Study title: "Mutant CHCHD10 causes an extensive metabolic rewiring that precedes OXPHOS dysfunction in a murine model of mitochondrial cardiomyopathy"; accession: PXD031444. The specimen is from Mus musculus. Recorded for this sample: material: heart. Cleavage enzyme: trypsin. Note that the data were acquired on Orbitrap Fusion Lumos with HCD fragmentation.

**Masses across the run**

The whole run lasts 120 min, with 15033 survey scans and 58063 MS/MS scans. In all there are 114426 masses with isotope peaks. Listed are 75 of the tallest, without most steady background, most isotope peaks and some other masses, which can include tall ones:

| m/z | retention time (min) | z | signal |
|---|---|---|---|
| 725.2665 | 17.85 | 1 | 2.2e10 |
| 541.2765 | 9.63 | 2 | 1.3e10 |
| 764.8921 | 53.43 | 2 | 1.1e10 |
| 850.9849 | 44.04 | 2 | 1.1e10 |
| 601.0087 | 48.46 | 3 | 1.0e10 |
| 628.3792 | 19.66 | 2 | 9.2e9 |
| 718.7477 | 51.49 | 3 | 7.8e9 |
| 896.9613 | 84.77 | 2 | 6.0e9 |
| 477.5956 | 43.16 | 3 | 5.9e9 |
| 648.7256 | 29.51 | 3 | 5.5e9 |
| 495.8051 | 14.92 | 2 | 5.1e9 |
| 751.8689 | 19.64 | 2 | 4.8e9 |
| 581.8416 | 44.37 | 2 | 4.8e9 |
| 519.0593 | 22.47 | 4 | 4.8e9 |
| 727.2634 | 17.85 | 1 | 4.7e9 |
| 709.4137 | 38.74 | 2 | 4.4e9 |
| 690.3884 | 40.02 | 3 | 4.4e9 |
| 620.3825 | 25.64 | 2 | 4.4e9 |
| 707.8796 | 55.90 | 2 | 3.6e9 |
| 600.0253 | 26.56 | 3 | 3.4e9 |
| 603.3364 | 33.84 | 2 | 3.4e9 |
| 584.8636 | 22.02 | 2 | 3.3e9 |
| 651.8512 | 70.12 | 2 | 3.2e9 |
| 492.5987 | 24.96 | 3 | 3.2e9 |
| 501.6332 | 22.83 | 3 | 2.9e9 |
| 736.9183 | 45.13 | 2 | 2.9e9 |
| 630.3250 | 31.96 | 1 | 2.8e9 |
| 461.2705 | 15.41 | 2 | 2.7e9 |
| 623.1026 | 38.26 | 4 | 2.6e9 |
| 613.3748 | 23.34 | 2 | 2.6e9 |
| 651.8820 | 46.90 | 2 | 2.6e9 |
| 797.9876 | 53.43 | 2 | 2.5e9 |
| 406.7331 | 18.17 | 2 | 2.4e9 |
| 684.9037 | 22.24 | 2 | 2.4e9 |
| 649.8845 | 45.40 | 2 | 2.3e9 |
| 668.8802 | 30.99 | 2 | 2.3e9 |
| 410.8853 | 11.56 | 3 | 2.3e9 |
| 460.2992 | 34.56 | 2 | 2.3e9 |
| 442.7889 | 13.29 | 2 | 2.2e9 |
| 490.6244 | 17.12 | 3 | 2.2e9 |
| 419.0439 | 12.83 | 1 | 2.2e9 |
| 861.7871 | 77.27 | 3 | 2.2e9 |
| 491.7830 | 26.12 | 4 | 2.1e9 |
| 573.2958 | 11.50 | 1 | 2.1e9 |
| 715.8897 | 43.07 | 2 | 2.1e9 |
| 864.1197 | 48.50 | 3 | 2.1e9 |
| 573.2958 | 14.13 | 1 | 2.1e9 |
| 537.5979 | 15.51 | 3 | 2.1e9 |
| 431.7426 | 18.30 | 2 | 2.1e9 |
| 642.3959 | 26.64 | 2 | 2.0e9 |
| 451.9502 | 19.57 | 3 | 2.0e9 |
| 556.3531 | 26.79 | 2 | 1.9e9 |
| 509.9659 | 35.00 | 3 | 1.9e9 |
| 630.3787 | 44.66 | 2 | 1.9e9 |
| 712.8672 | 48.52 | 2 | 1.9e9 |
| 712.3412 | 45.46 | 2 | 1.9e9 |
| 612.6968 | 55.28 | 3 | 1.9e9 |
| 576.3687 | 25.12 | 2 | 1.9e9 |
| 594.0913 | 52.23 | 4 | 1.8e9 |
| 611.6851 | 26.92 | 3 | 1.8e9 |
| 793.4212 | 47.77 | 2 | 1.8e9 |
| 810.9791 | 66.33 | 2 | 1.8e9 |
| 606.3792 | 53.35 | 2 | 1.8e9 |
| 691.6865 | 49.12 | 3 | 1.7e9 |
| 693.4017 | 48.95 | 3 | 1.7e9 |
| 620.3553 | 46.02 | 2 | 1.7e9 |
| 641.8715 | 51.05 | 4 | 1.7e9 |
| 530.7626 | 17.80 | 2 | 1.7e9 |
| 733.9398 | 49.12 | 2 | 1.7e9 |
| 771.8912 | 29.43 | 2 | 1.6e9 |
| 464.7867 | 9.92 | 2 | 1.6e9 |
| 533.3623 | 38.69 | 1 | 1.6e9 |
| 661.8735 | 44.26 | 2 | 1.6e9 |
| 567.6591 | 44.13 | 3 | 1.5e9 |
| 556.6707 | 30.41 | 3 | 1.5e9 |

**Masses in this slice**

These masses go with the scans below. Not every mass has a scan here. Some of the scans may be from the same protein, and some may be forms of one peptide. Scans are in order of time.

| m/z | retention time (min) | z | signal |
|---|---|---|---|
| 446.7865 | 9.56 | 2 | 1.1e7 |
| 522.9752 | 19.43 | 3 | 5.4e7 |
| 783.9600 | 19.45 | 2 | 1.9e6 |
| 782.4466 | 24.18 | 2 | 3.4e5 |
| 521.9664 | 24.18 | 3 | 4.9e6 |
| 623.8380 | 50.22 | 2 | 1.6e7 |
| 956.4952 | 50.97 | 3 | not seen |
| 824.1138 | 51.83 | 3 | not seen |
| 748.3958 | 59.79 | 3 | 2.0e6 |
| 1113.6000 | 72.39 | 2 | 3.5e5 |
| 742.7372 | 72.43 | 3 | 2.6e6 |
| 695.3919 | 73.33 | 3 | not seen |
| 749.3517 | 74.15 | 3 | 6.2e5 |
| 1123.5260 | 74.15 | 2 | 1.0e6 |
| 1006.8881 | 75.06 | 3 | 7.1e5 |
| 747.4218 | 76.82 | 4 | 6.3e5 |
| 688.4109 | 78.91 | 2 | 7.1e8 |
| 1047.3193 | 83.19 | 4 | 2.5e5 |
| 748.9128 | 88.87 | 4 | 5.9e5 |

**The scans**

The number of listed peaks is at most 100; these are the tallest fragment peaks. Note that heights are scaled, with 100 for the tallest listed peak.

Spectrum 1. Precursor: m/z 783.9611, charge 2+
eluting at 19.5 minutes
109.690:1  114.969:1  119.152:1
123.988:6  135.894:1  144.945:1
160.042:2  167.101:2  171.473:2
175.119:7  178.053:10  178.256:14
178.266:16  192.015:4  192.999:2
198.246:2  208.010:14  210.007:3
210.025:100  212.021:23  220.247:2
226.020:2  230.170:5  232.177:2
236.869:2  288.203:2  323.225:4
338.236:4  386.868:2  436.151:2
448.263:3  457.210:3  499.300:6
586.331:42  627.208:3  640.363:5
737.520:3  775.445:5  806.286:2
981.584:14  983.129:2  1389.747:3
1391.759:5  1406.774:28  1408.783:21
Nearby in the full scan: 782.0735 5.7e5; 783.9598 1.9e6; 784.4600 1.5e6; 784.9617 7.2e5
Explained peaks: {"y5": 586.331, "b3": 981.584, "y1": 175.119, "y4": 499.300, "parent-NH3²⁺": 775.445, "b6²⁺": 640.363, "b1": 737.520, "y2": 288.203}
Match: [+304.2071]-K[+304.2071]EDSPNLR
Certainty: 98%

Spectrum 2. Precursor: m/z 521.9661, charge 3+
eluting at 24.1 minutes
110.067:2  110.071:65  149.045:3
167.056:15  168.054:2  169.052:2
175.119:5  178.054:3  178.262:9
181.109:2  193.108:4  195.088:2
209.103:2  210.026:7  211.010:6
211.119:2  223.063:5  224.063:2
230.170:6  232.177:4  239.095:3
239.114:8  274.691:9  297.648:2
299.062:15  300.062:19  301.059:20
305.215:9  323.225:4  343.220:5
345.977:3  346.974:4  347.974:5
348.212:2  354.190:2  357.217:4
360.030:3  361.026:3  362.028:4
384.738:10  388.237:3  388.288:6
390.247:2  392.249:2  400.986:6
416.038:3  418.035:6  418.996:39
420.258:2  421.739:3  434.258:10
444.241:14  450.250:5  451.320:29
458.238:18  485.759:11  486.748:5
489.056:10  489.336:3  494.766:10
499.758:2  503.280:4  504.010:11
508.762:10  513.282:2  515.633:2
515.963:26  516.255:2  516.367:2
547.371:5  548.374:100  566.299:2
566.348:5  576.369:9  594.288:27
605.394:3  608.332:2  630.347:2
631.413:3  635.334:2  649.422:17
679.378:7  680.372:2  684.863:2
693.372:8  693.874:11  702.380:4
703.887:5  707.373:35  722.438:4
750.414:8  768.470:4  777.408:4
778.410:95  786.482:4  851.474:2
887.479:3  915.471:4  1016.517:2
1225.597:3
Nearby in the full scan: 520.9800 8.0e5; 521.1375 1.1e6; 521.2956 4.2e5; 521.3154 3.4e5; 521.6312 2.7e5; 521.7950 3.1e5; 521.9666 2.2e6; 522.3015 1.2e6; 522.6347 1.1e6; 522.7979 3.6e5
Explained peaks: {"y2": 548.374, "b4": 778.410, "immonium H": 110.071, "b3": 707.373, "y1": 451.320, "b2": 594.288, "parent-H2O³⁺": 515.963, "b5²⁺": 458.238, "y3": 649.422, "y4-H2O²⁺": 384.738, "b6²⁺": 508.762, "b1": 434.258, "cleaved tag": 305.215, "y2²⁺": 274.691, "HT internal": 239.114, "a4": 750.414, "a3": 679.378, "y4": 786.482, "b5": 915.471, "y4-H2O": 768.470, "y3-H2O": 631.413, "a5": 887.479, "a2": 566.299, "AH-CO internal": 181.109, "y5-H2O²⁺": 420.258, "AH internal": 209.103, "HT-CO internal": 211.119, "b6-H2O²⁺": 499.758, "b6": 1016.517}
Match: [+304.2071]-EC[+57.0215]LAHTPK[+304.2071]
Certainty: 99%

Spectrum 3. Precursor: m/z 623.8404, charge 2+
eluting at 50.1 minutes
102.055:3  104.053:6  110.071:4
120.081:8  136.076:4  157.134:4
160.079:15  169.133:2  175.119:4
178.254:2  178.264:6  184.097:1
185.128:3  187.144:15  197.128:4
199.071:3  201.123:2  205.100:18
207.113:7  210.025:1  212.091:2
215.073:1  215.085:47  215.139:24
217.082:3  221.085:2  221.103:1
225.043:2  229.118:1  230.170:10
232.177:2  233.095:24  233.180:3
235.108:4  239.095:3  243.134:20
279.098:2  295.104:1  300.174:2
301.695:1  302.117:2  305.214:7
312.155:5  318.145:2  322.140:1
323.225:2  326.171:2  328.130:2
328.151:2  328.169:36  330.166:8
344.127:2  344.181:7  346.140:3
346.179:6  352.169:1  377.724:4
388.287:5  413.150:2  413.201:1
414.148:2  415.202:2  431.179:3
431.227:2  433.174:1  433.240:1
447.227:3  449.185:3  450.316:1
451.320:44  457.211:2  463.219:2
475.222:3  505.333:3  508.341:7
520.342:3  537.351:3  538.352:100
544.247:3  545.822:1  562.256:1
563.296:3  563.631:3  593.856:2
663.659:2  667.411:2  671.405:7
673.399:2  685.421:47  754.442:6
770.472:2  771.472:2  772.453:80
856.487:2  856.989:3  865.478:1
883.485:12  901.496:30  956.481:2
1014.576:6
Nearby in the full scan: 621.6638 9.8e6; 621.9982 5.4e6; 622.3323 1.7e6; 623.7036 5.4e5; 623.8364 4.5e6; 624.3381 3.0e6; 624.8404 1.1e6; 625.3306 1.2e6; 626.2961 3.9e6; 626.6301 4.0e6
Explained peaks: {"y2": 538.352, "y4": 772.453, "b2-H2O": 215.085, "y3": 685.421, "y1": 451.320, "b3-H2O": 328.169, "y5": 901.496, "b2": 233.095, "TL internal": 215.139, "LE internal": 243.134, "a2": 205.100, "TL-CO internal": 187.144, "y5-H2O": 883.485, "immonium F": 120.081, "LES internal": 330.166, "cleaved tag": 305.214, "TLE internal": 344.181, "SF-CO internal": 207.113, "b3": 346.179, "immonium M": 104.053, "y6": 1014.576, "y4-H2O": 754.442, "LES-H2O internal": 312.155, "TL-H2O internal": 197.128, "y4-H2O²⁺": 377.724, "SF internal": 235.108, "b4": 475.222, "ES-H2O internal": 199.071, "b5-H2O": 544.247, "y2-H2O": 520.342, "a4": 447.227, "immonium E": 102.055, "ES internal": 217.082, "b4-H2O": 457.211, "TLE-H2O internal": 326.171, "y3-H2O": 667.411, "SFS internal": 322.140, "b5": 562.256}
Match: MTLESFSK[+304.2071]
Certainty: 99%

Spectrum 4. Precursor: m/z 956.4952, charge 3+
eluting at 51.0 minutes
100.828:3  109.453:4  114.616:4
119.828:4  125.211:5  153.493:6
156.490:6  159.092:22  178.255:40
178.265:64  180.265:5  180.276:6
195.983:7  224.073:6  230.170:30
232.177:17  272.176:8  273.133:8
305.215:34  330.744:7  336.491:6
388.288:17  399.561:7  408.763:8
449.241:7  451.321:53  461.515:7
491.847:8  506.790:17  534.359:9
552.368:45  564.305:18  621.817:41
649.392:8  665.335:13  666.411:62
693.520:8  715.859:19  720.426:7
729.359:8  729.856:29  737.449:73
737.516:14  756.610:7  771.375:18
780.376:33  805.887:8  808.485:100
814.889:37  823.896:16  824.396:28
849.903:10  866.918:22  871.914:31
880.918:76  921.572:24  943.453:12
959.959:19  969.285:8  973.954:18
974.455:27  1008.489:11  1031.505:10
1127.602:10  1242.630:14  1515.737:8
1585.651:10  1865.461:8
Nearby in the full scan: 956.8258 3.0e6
Explained peaks: {"y5": 808.485, "b10²⁺": 880.918, "y4": 737.449, "y3": 666.411, "y1": 451.321, "y2": 552.368, "b5²⁺": 621.817, "b9-H2O²⁺": 814.889, "cleaved tag": 305.215, "b8²⁺": 780.376, "b10-H2O²⁺": 871.914, "b7²⁺": 729.856, "b9²⁺ iso1": 824.396, "b11²⁺ iso1": 974.455, "y6": 921.572, "immonium W": 159.092, "b8-H2O²⁺": 771.375, "b4²⁺": 564.305, "b11²⁺": 973.954, "b3²⁺": 506.790, "b9²⁺": 823.896, "b1": 737.516, "b5": 1242.630, "b6²⁺": 665.335, "b4": 1127.602, "y2-H2O": 534.359, "y4-NH3": 720.426}
Match: [+304.2071]-K[+304.2071]C[+57.0215]DDDSETSNWIAANTK[+304.2071]
Certainty: 99%

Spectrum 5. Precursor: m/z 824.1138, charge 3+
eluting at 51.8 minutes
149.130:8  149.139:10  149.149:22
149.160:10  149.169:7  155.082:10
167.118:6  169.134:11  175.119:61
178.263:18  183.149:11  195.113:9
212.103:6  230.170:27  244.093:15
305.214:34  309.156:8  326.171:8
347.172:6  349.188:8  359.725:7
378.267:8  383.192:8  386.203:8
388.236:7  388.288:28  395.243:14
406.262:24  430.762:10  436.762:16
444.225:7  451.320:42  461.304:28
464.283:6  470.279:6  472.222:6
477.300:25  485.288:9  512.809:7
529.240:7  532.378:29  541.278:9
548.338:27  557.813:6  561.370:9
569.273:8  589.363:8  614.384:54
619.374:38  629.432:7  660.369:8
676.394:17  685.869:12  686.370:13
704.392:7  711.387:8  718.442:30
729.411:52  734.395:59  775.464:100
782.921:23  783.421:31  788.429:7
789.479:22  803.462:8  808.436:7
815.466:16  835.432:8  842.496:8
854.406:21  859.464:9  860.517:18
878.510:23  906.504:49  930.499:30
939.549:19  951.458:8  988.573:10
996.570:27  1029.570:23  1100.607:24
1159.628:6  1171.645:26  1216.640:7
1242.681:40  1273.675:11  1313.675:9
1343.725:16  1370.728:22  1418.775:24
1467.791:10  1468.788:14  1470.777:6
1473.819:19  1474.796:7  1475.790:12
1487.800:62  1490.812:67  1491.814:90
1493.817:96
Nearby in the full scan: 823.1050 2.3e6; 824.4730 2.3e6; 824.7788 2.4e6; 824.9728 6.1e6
Explained peaks: {"b4": 775.464, "y11²⁺": 734.395, "y2": 614.384, "y3": 729.411, "b5": 906.504, "y1": 451.320, "cleaved tag": 305.214, "y12²⁺ iso1": 783.421, "b2": 532.378, "y6": 996.570, "b7": 1100.607, "a5": 878.510, "y12²⁺": 782.921, "y10": 1370.728, "y5": 939.549, "K[+304.2071]QD internal": 676.394, "y11 iso1": 1468.788, "y10²⁺ iso1": 686.370, "y10²⁺": 685.869, "y9": 1273.675, "y11": 1467.791, "y4": 842.496, "PPGG internal": 309.156, "GPID internal": 383.192, "PPPG internal": 349.188, "PPPGGY internal": 569.273, "PID internal": 326.171, "PPGGYG internal": 529.240, "b4²⁺": 388.236, "PPGGY internal": 472.222, "y5²⁺": 470.279, "PGG internal": 212.103, "y7": 1159.628}
Match: VK[+304.2071]QDMPPPGGYGPIDYK[+304.2071]
Certainty: 99%

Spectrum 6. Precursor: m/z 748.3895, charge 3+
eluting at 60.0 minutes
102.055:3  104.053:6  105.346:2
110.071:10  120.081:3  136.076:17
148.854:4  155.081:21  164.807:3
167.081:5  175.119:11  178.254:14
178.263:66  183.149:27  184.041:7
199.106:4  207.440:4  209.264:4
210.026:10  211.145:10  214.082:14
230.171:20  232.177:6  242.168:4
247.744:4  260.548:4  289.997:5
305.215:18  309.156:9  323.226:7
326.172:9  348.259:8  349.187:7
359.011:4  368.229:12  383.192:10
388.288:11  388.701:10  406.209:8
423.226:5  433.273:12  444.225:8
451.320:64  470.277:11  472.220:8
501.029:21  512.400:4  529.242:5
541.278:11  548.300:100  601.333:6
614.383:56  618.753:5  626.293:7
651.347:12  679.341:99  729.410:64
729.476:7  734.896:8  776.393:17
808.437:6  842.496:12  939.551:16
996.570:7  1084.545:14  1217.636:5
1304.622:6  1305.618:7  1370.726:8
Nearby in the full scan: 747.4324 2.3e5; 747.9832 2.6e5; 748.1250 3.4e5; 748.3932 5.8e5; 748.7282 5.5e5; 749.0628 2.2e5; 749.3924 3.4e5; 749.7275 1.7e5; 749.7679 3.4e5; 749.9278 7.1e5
Relative to scan 5, the neutral mass is about 227.17 Da lighter. Recurring here: that scan's y1, y2, y3, y4, y5, y5²⁺, y6 and y10. Moved by the same mass: scan 5's b4 to 548.300 (b2 here), b5 to 679.341 (b3 here).
Explained peaks: {"b2": 548.300, "b3": 679.341, "y1": 451.320, "y3": 729.410, "y2": 614.383, "PI-CO internal": 183.149, "PG internal": 155.081, "cleaved tag": 305.215, "immonium Y": 136.076, "b4": 776.393, "y5": 939.551, "b8": 1084.545, "y4": 842.496, "a3": 651.347, "b1": 433.273, "y5²⁺": 470.277, "GPID internal": 383.192, "PI internal": 211.145, "PPGG internal": 309.156, "PID internal": 326.172, "PPPGG internal": 406.209, "PPGGY internal": 472.220, "y10": 1370.726, "y6": 996.570, "PPPG internal": 349.187, "b10 iso1": 1305.618, "immonium M": 104.053, "b10": 1304.622, "PPGGYG internal": 529.242}
Match: [+304.2071]-QDMPPPGGYGPIDYK[+304.2071]
Certainty: 90%

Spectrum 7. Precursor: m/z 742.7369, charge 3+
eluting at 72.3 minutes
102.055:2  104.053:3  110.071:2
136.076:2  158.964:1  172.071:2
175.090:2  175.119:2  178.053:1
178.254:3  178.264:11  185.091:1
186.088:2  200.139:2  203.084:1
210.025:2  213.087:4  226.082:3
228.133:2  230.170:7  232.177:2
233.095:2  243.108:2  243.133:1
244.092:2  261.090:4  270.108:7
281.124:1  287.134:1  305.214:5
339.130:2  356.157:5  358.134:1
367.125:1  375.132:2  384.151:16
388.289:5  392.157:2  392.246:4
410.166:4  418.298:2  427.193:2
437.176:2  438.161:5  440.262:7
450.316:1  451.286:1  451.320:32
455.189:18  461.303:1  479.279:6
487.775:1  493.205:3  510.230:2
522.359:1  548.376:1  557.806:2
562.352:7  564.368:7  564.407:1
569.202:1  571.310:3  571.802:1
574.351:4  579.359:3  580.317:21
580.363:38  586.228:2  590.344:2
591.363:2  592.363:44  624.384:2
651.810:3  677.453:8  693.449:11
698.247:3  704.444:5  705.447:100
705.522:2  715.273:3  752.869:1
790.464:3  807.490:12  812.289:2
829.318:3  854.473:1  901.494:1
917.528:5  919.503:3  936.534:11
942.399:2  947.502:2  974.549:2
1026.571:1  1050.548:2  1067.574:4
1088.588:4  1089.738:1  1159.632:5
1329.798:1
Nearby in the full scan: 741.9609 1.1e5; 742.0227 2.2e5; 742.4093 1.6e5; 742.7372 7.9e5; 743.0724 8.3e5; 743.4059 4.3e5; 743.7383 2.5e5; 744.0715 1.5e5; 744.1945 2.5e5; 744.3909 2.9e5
Explained peaks: {"b4": 705.447, "b3": 592.363, "y2": 580.363, "y1": 451.320, "PDGNA internal": 455.189, "PDGN internal": 384.151, "y4": 807.490, "y3": 693.449, "y5": 936.534, "a4": 677.453, "y2-H2O": 562.352, "a3": 564.368, "PDG internal": 270.108, "b2": 479.279, "b9": 1159.632, "b6": 917.528, "cleaved tag": 305.214, "b3-H2O": 574.351, "PD internal": 213.087, "b1": 392.246, "y6": 1067.574, "ME internal": 261.090, "b8": 1088.588, "y4-NH3": 790.464, "EN-H2O internal": 226.082, "immonium M": 104.053, "y5-NH3": 919.503, "NL-CO internal": 200.139, "MEN internal": 375.132, "b7": 974.549, "GN internal": 172.071, "GNA internal": 243.108, "AM-CO internal": 175.090, "NL internal": 228.133, "PDGNAM internal": 586.228, "ME-CO internal": 233.095, "NA internal": 186.088, "EN internal": 244.092, "y6-NH3": 1050.548, "immonium E": 102.055, "AM internal": 203.084, "a2": 451.286, "y11-NH3²⁺": 752.869, "DGNA internal": 358.134, "LE internal": 243.133, "PD-CO internal": 185.091}
Match: [+304.2071]-SSLIPDGNAMENLEK[+304.2071]
Certainty: 99%

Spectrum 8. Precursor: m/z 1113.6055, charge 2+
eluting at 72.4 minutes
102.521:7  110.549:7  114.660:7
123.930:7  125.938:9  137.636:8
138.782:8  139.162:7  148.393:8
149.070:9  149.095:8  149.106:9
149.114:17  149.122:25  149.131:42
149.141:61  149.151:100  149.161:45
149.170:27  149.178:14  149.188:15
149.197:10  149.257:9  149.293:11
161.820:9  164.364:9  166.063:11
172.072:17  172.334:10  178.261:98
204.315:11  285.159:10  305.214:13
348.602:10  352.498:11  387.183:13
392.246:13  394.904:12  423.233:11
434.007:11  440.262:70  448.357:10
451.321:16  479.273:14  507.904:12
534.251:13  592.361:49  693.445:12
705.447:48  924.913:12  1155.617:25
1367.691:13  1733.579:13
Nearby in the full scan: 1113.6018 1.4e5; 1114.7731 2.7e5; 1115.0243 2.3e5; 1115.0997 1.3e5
The same neutral mass as scan 7, in a different charge state and at about the same time. The peaks in common include that scan's b1, b2, b3, b4, y1 and y3.
Explained peaks: {"b3": 592.361, "b4": 705.447, "y1": 451.321, "b2": 479.273, "b1": 392.246, "cleaved tag": 305.214, "y3": 693.445}
Match: [+304.2071]-SSLIPDGNAMENLEK[+304.2071]
Certainty: 90%

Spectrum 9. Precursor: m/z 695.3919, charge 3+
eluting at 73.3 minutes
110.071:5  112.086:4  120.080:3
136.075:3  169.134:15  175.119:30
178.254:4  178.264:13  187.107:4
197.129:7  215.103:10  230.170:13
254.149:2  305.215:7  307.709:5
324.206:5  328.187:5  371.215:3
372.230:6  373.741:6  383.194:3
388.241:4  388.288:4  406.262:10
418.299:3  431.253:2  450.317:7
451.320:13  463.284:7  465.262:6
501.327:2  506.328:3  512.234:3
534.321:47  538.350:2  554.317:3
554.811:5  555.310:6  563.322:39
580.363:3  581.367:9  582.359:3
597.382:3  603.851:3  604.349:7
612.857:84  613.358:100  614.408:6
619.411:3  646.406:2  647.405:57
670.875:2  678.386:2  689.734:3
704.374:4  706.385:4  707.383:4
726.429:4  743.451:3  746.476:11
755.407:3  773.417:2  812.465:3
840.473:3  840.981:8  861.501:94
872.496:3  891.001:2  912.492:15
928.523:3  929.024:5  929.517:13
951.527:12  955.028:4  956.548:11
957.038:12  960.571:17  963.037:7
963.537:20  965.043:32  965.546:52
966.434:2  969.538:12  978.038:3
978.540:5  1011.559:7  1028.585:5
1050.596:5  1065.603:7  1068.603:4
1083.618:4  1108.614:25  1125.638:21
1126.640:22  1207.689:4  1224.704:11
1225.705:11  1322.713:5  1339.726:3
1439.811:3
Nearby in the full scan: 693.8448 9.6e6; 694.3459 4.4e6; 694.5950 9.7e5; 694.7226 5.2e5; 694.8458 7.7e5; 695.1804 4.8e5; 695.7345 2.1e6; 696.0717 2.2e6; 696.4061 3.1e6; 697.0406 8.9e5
Explained peaks: {"y1": 175.119, "b12²⁺": 840.981, "cleaved tag": 305.215, "b9-NH3": 1322.713, "immonium H": 110.071, "immonium R-NH3": 112.086, "immonium F": 120.080, "b1": 418.299, "b9": 1339.726}
Match: [+304.2071]-LAEPHSPFRVELQTR
Certainty: 90%

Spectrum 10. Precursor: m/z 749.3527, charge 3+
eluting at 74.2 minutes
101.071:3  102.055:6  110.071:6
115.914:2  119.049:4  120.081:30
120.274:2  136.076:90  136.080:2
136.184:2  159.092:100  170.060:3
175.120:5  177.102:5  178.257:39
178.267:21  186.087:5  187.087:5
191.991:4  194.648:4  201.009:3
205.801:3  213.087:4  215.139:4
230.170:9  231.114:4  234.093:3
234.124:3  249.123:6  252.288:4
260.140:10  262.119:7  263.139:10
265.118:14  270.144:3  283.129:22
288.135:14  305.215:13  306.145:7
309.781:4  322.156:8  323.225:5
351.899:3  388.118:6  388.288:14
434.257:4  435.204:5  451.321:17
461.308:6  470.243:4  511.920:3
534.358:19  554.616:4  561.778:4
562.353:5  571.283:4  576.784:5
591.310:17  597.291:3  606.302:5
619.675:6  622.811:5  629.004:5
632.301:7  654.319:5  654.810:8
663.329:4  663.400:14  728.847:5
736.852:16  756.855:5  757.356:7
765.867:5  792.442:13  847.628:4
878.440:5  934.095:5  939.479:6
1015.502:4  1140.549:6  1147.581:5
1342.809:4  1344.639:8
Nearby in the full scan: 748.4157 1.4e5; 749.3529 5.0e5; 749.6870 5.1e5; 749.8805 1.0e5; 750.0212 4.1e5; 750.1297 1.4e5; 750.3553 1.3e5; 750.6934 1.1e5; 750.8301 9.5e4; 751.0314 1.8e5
Explained peaks: {"immonium W": 159.092, "immonium Y": 136.076, "immonium F": 120.081, "y2": 283.129, "b2": 534.358, "b10²⁺": 736.852, "b3": 663.400, "y2-H2O": 265.118, "TW internal": 288.135, "cleaved tag": 305.215, "b4": 792.442, "TW-CO internal": 260.140, "b9-NH3²⁺": 654.810, "b11-NH3²⁺ iso1": 757.356, "NF internal": 262.119, "GFT internal": 306.145, "FT internal": 249.123, "b5": 939.479, "b7": 1140.549, "y1-H2O": 102.055, "b9-H2O²⁺": 654.319, "b11-NH3²⁺": 756.855, "FTW internal": 435.204, "NA internal": 186.087, "K[+304.2071]E internal": 562.353, "b8²⁺": 606.302, "b7-H2O²⁺": 561.778, "b5²⁺": 470.243, "FT-H2O internal": 231.114, "b8-H2O²⁺": 597.291, "NF-CO internal": 234.124}
Match: TK[+304.2071]EEM[+15.9949]SNANFGFTWYT
Certainty: 99%

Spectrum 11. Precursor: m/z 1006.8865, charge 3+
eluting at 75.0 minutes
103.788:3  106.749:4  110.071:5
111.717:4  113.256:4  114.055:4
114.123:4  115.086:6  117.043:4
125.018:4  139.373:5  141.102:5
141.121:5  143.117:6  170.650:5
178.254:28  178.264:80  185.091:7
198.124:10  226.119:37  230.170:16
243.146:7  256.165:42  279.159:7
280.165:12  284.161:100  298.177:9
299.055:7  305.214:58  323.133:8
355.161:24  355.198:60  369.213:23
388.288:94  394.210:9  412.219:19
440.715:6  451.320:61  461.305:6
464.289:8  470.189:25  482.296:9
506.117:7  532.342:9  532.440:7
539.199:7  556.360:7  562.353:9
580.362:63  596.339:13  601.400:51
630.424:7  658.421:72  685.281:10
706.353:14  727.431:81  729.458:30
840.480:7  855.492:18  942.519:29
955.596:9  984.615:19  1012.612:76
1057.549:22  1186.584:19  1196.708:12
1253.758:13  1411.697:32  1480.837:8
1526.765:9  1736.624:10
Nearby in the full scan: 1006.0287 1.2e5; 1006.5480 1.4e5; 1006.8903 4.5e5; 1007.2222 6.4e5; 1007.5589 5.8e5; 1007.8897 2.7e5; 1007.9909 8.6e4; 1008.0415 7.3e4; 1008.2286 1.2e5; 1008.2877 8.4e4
Explained peaks: {"b3": 284.161, "y3": 727.431, "b8": 1012.612, "GPAK[+304.2071] internal": 658.421, "y2": 580.362, "y1": 451.320, "b4": 355.198, "cleaved tag": 305.214, "PAK[+304.2071] internal": 601.400, "a3": 256.165, "PQ internal": 226.119, "y9": 1411.697, "y5": 942.519, "PQED internal": 470.189, "PQE internal": 355.161, "PSLA internal": 369.213, "y6": 1057.549, "b5": 412.219, "a8": 984.615, "y7": 1186.584, "y4": 855.492, "y9²⁺": 706.353, "PSLALN internal": 596.339, "PSL-H2O internal": 280.165, "PQ-CO internal": 198.124, "PQEDSQ internal": 685.281, "PSLAL internal": 482.296, "PSL internal": 298.177, "b5-H2O": 394.210, "y2-H2O": 562.353, "PS internal": 185.091, "b1": 114.055}
Match: [+42.0106]-AGLAGPAK[+304.2071]PSLALNPQEDSQFEK[+304.2071]
Certainty: 99%

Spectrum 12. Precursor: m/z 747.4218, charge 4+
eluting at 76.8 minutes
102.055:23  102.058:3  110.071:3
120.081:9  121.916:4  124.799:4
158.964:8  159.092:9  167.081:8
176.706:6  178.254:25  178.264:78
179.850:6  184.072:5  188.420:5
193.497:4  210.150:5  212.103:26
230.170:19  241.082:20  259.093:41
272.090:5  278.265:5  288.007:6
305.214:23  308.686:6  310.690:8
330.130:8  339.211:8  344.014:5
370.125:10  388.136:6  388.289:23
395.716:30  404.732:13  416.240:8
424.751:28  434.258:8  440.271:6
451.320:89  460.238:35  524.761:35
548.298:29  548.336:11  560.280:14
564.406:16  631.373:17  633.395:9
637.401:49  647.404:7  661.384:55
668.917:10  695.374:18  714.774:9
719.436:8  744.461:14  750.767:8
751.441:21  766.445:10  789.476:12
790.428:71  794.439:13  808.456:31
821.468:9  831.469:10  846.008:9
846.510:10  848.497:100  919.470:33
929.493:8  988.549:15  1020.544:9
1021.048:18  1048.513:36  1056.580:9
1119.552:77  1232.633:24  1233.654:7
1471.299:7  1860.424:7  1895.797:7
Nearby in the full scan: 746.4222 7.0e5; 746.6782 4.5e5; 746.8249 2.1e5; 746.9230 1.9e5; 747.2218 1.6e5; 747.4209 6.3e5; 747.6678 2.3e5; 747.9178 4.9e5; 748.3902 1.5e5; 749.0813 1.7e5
Explained peaks: {"y4": 848.497, "y1": 451.320, "b7": 1119.552, "b4": 790.428, "b3": 661.384, "y2": 637.401, "EE internal": 259.093, "b6": 1048.513, "b5": 919.470, "IM[+15.9949]K[+304.2071]D internal": 808.456, "b2": 548.298, "y4²⁺": 424.751, "PN internal": 212.103, "b8": 1232.633, "cleaved tag": 305.214, "immonium E": 102.055, "y3": 751.441, "EE-H2O internal": 241.082, "b12²⁺ iso1": 1021.048, "M[+15.9949]K[+304.2071]D internal": 695.374, "K[+304.2071]DVP internal": 744.461, "M[+15.9949]K[+304.2071]DV internal": 794.439, "K[+304.2071]D internal": 548.336, "EEE-H2O internal": 370.125, "y4-NH3": 831.469, "y8²⁺": 821.468, "immonium W": 159.092, "a3": 633.395, "b12²⁺": 1020.544, "b1": 434.258, "EEA internal": 330.130, "y4-NH3²⁺": 416.240, "y2-NH3²⁺": 310.690, "K[+304.2071]DV internal": 647.404, "EEE internal": 388.136}
Match: [+304.2071]-ENLEEEAIIM[+15.9949]K[+304.2071]DVPNWK[+304.2071]
Certainty: 90%

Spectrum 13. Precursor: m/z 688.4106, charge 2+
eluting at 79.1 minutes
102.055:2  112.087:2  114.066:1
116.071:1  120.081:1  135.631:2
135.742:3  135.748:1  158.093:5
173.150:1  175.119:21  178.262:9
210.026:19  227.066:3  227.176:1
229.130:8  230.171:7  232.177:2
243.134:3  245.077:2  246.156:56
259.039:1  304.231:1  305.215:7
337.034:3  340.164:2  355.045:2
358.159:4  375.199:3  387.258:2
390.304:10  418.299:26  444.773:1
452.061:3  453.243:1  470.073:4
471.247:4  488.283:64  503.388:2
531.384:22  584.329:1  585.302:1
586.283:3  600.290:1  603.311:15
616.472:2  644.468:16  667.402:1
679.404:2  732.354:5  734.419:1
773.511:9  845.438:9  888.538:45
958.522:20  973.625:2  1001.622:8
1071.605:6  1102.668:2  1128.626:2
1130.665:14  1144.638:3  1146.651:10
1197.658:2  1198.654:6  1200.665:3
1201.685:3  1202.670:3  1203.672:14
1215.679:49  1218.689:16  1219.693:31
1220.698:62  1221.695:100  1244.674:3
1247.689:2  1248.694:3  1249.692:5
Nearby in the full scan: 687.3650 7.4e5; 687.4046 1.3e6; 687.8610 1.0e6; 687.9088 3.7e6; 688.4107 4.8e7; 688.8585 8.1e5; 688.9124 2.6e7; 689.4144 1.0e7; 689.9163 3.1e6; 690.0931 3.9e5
Explained peaks: {"y4": 488.283, "y2": 246.156, "b5": 888.538, "b1": 418.299, "b2": 531.384, "y1": 175.119, "y8": 958.522, "b3": 644.468, "y5": 603.311, "b7": 1130.665, "a1": 390.304, "y7": 845.438, "b4": 773.511, "b6": 1001.622, "y2-NH3": 229.130, "cleaved tag": 305.215, "y1-NH3": 158.093, "y6": 732.354, "IED internal": 358.159, "LIED internal": 471.247, "ED-H2O internal": 227.066, "y3": 375.199, "IE internal": 243.134, "y5-NH3": 586.283, "ED internal": 245.077, "parent-H2O²⁺": 679.404, "immonium E": 102.055, "immonium R-NH3": 112.087, "a7": 1102.668, "a2": 503.388, "a6": 973.625, "a3": 616.472, "LI internal": 227.176, "y5-H2O": 585.302}
Match: [+304.2071]-LLIEDLEAR
Certainty: 99%

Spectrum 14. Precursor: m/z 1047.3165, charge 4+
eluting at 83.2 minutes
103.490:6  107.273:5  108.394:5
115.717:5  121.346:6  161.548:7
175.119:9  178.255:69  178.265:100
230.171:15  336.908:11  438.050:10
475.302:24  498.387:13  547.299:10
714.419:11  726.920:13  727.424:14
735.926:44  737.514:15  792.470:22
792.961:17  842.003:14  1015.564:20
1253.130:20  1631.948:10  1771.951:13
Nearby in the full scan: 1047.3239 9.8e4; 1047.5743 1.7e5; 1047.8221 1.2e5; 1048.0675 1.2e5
Explained peaks: {"b8²⁺": 735.926, "b3²⁺": 475.302, "b9²⁺": 792.470, "b1": 737.514, "b8-NH3²⁺": 727.424, "b10²⁺": 842.003, "b8-H2O²⁺": 726.920, "y6": 714.419, "y1": 175.119}
Match: [+304.2071]-K[+304.2071]PDYVTTGIVPDWGDSIEVK[+304.2071]DEDQIQGLR
Certainty: 90%

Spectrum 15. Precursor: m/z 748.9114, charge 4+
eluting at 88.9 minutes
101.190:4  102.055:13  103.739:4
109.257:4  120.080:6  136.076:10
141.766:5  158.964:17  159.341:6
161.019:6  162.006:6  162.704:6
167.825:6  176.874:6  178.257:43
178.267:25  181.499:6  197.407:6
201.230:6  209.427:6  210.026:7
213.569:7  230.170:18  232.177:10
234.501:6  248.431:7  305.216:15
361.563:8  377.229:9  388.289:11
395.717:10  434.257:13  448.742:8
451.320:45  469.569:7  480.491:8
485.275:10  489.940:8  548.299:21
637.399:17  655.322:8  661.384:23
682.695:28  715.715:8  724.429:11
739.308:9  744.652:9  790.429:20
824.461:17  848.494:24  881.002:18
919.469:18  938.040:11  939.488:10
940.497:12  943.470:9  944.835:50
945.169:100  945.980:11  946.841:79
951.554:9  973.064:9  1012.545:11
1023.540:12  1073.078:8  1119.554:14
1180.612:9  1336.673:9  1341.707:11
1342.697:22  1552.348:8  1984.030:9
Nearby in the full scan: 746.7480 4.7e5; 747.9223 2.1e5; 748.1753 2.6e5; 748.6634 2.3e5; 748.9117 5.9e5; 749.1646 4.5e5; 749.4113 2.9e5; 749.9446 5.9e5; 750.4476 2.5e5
Compared with scan 12, the neutral mass is about 5.96 Da heavier. Shared peaks include scan 12's b2, b3, b4, b5, b7, y1, y2 and y4. Shifted by that mass, divided by the ion's charge: that scan's b12²⁺ to 1023.540, y8²⁺ to 824.461.
Explained peaks: {"y1": 451.320, "y4": 848.494, "b3": 661.384, "b2": 548.299, "b4": 790.429, "b5": 919.469, "y9²⁺": 881.002, "y2": 637.399, "y8²⁺": 824.461, "cleaved tag": 305.216, "b7": 1119.554, "b1": 434.257, "immonium E": 102.055, "b12²⁺": 1023.540, "parent-NH3⁴⁺": 744.652, "y11²⁺": 973.064, "b13²⁺": 1073.078}
Match: [+304.2071]-ENLEEEAIIMK[+304.2071]DVPNWK[+304.2071] plus a sodium ion in place of a proton (+21.982 Da), site not determined
Certainty: 90%

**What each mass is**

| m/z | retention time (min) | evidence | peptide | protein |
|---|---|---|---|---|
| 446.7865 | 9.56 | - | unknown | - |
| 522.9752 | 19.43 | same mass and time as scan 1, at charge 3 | [+304.2071]-K[+304.2071]EDSPNLR | Gsto1 |
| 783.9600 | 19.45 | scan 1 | [+304.2071]-K[+304.2071]EDSPNLR | Gsto1 |
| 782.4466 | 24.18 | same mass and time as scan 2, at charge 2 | [+304.2071]-EC[+57.0215]LAHTPK[+304.2071] | Gsto1 |
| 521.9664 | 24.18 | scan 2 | [+304.2071]-EC[+57.0215]LAHTPK[+304.2071] | Gsto1 |
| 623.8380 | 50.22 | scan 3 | MTLESFSK[+304.2071] | Gsto1 |
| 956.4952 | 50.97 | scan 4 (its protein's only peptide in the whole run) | [+304.2071]-K[+304.2071]C[+57.0215]DDDSETSNWIAANTK[+304.2071] | Arih1 (rests on one peptide) |
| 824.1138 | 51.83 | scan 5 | VK[+304.2071]QDMPPPGGYGPIDYK[+304.2071] | Ndufa13 |
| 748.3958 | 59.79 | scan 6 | [+304.2071]-QDMPPPGGYGPIDYK[+304.2071] | Ndufa13 |
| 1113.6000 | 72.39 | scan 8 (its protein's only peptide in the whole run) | [+304.2071]-SSLIPDGNAMENLEK[+304.2071] | Trim63 (rests on one peptide) |
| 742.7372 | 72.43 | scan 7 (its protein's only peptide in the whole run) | [+304.2071]-SSLIPDGNAMENLEK[+304.2071] | Trim63 (rests on one peptide) |
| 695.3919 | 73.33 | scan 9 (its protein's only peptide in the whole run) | [+304.2071]-LAEPHSPFRVELQTR | Pcdh8 (rests on one peptide) |
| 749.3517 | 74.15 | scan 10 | TK[+304.2071]EEM[+15.9949]SNANFGFTWYT | Ndufa13 |
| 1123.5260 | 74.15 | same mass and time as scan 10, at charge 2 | TK[+304.2071]EEM[+15.9949]SNANFGFTWYT | Ndufa13 |
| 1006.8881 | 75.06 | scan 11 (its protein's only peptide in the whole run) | [+42.0106]-AGLAGPAK[+304.2071]PSLALNPQEDSQFEK[+304.2071] | Nifk (rests on one peptide) |
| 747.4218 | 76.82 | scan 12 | [+304.2071]-ENLEEEAIIM[+15.9949]K[+304.2071]DVPNWK[+304.2071] | Ndufa13 |
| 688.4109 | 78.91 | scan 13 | [+304.2071]-LLIEDLEAR | Ndufa13 |
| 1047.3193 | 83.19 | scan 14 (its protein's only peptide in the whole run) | [+304.2071]-K[+304.2071]PDYVTTGIVPDWGDSIEVK[+304.2071]DEDQIQGLR | Metap1d (rests on one peptide) |
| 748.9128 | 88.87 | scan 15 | [+304.2071]-ENLEEEAIIMK[+304.2071]DVPNWK[+304.2071] with a sodium ion in place of a proton (+21.982 Da) (unlocalised) | Ndufa13 |

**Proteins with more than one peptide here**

- Scans 1, 2 and 3: 3 peptides of Glutathione S-transferase omega-1 (Gsto1, O09131). These scans cover residues 115-122, 136-143 and 190-197 of its 240 residues.
- Scans 5, 6, 10, 12, 13 and 15: 5 peptides of NADH dehydrogenase [ubiquinone] 1 alpha subcomplex subunit 13 (Ndufa13, Q9ERS2). These scans cover residues 6-22, 60-68, 89-105 and 129-144 of its 144 residues.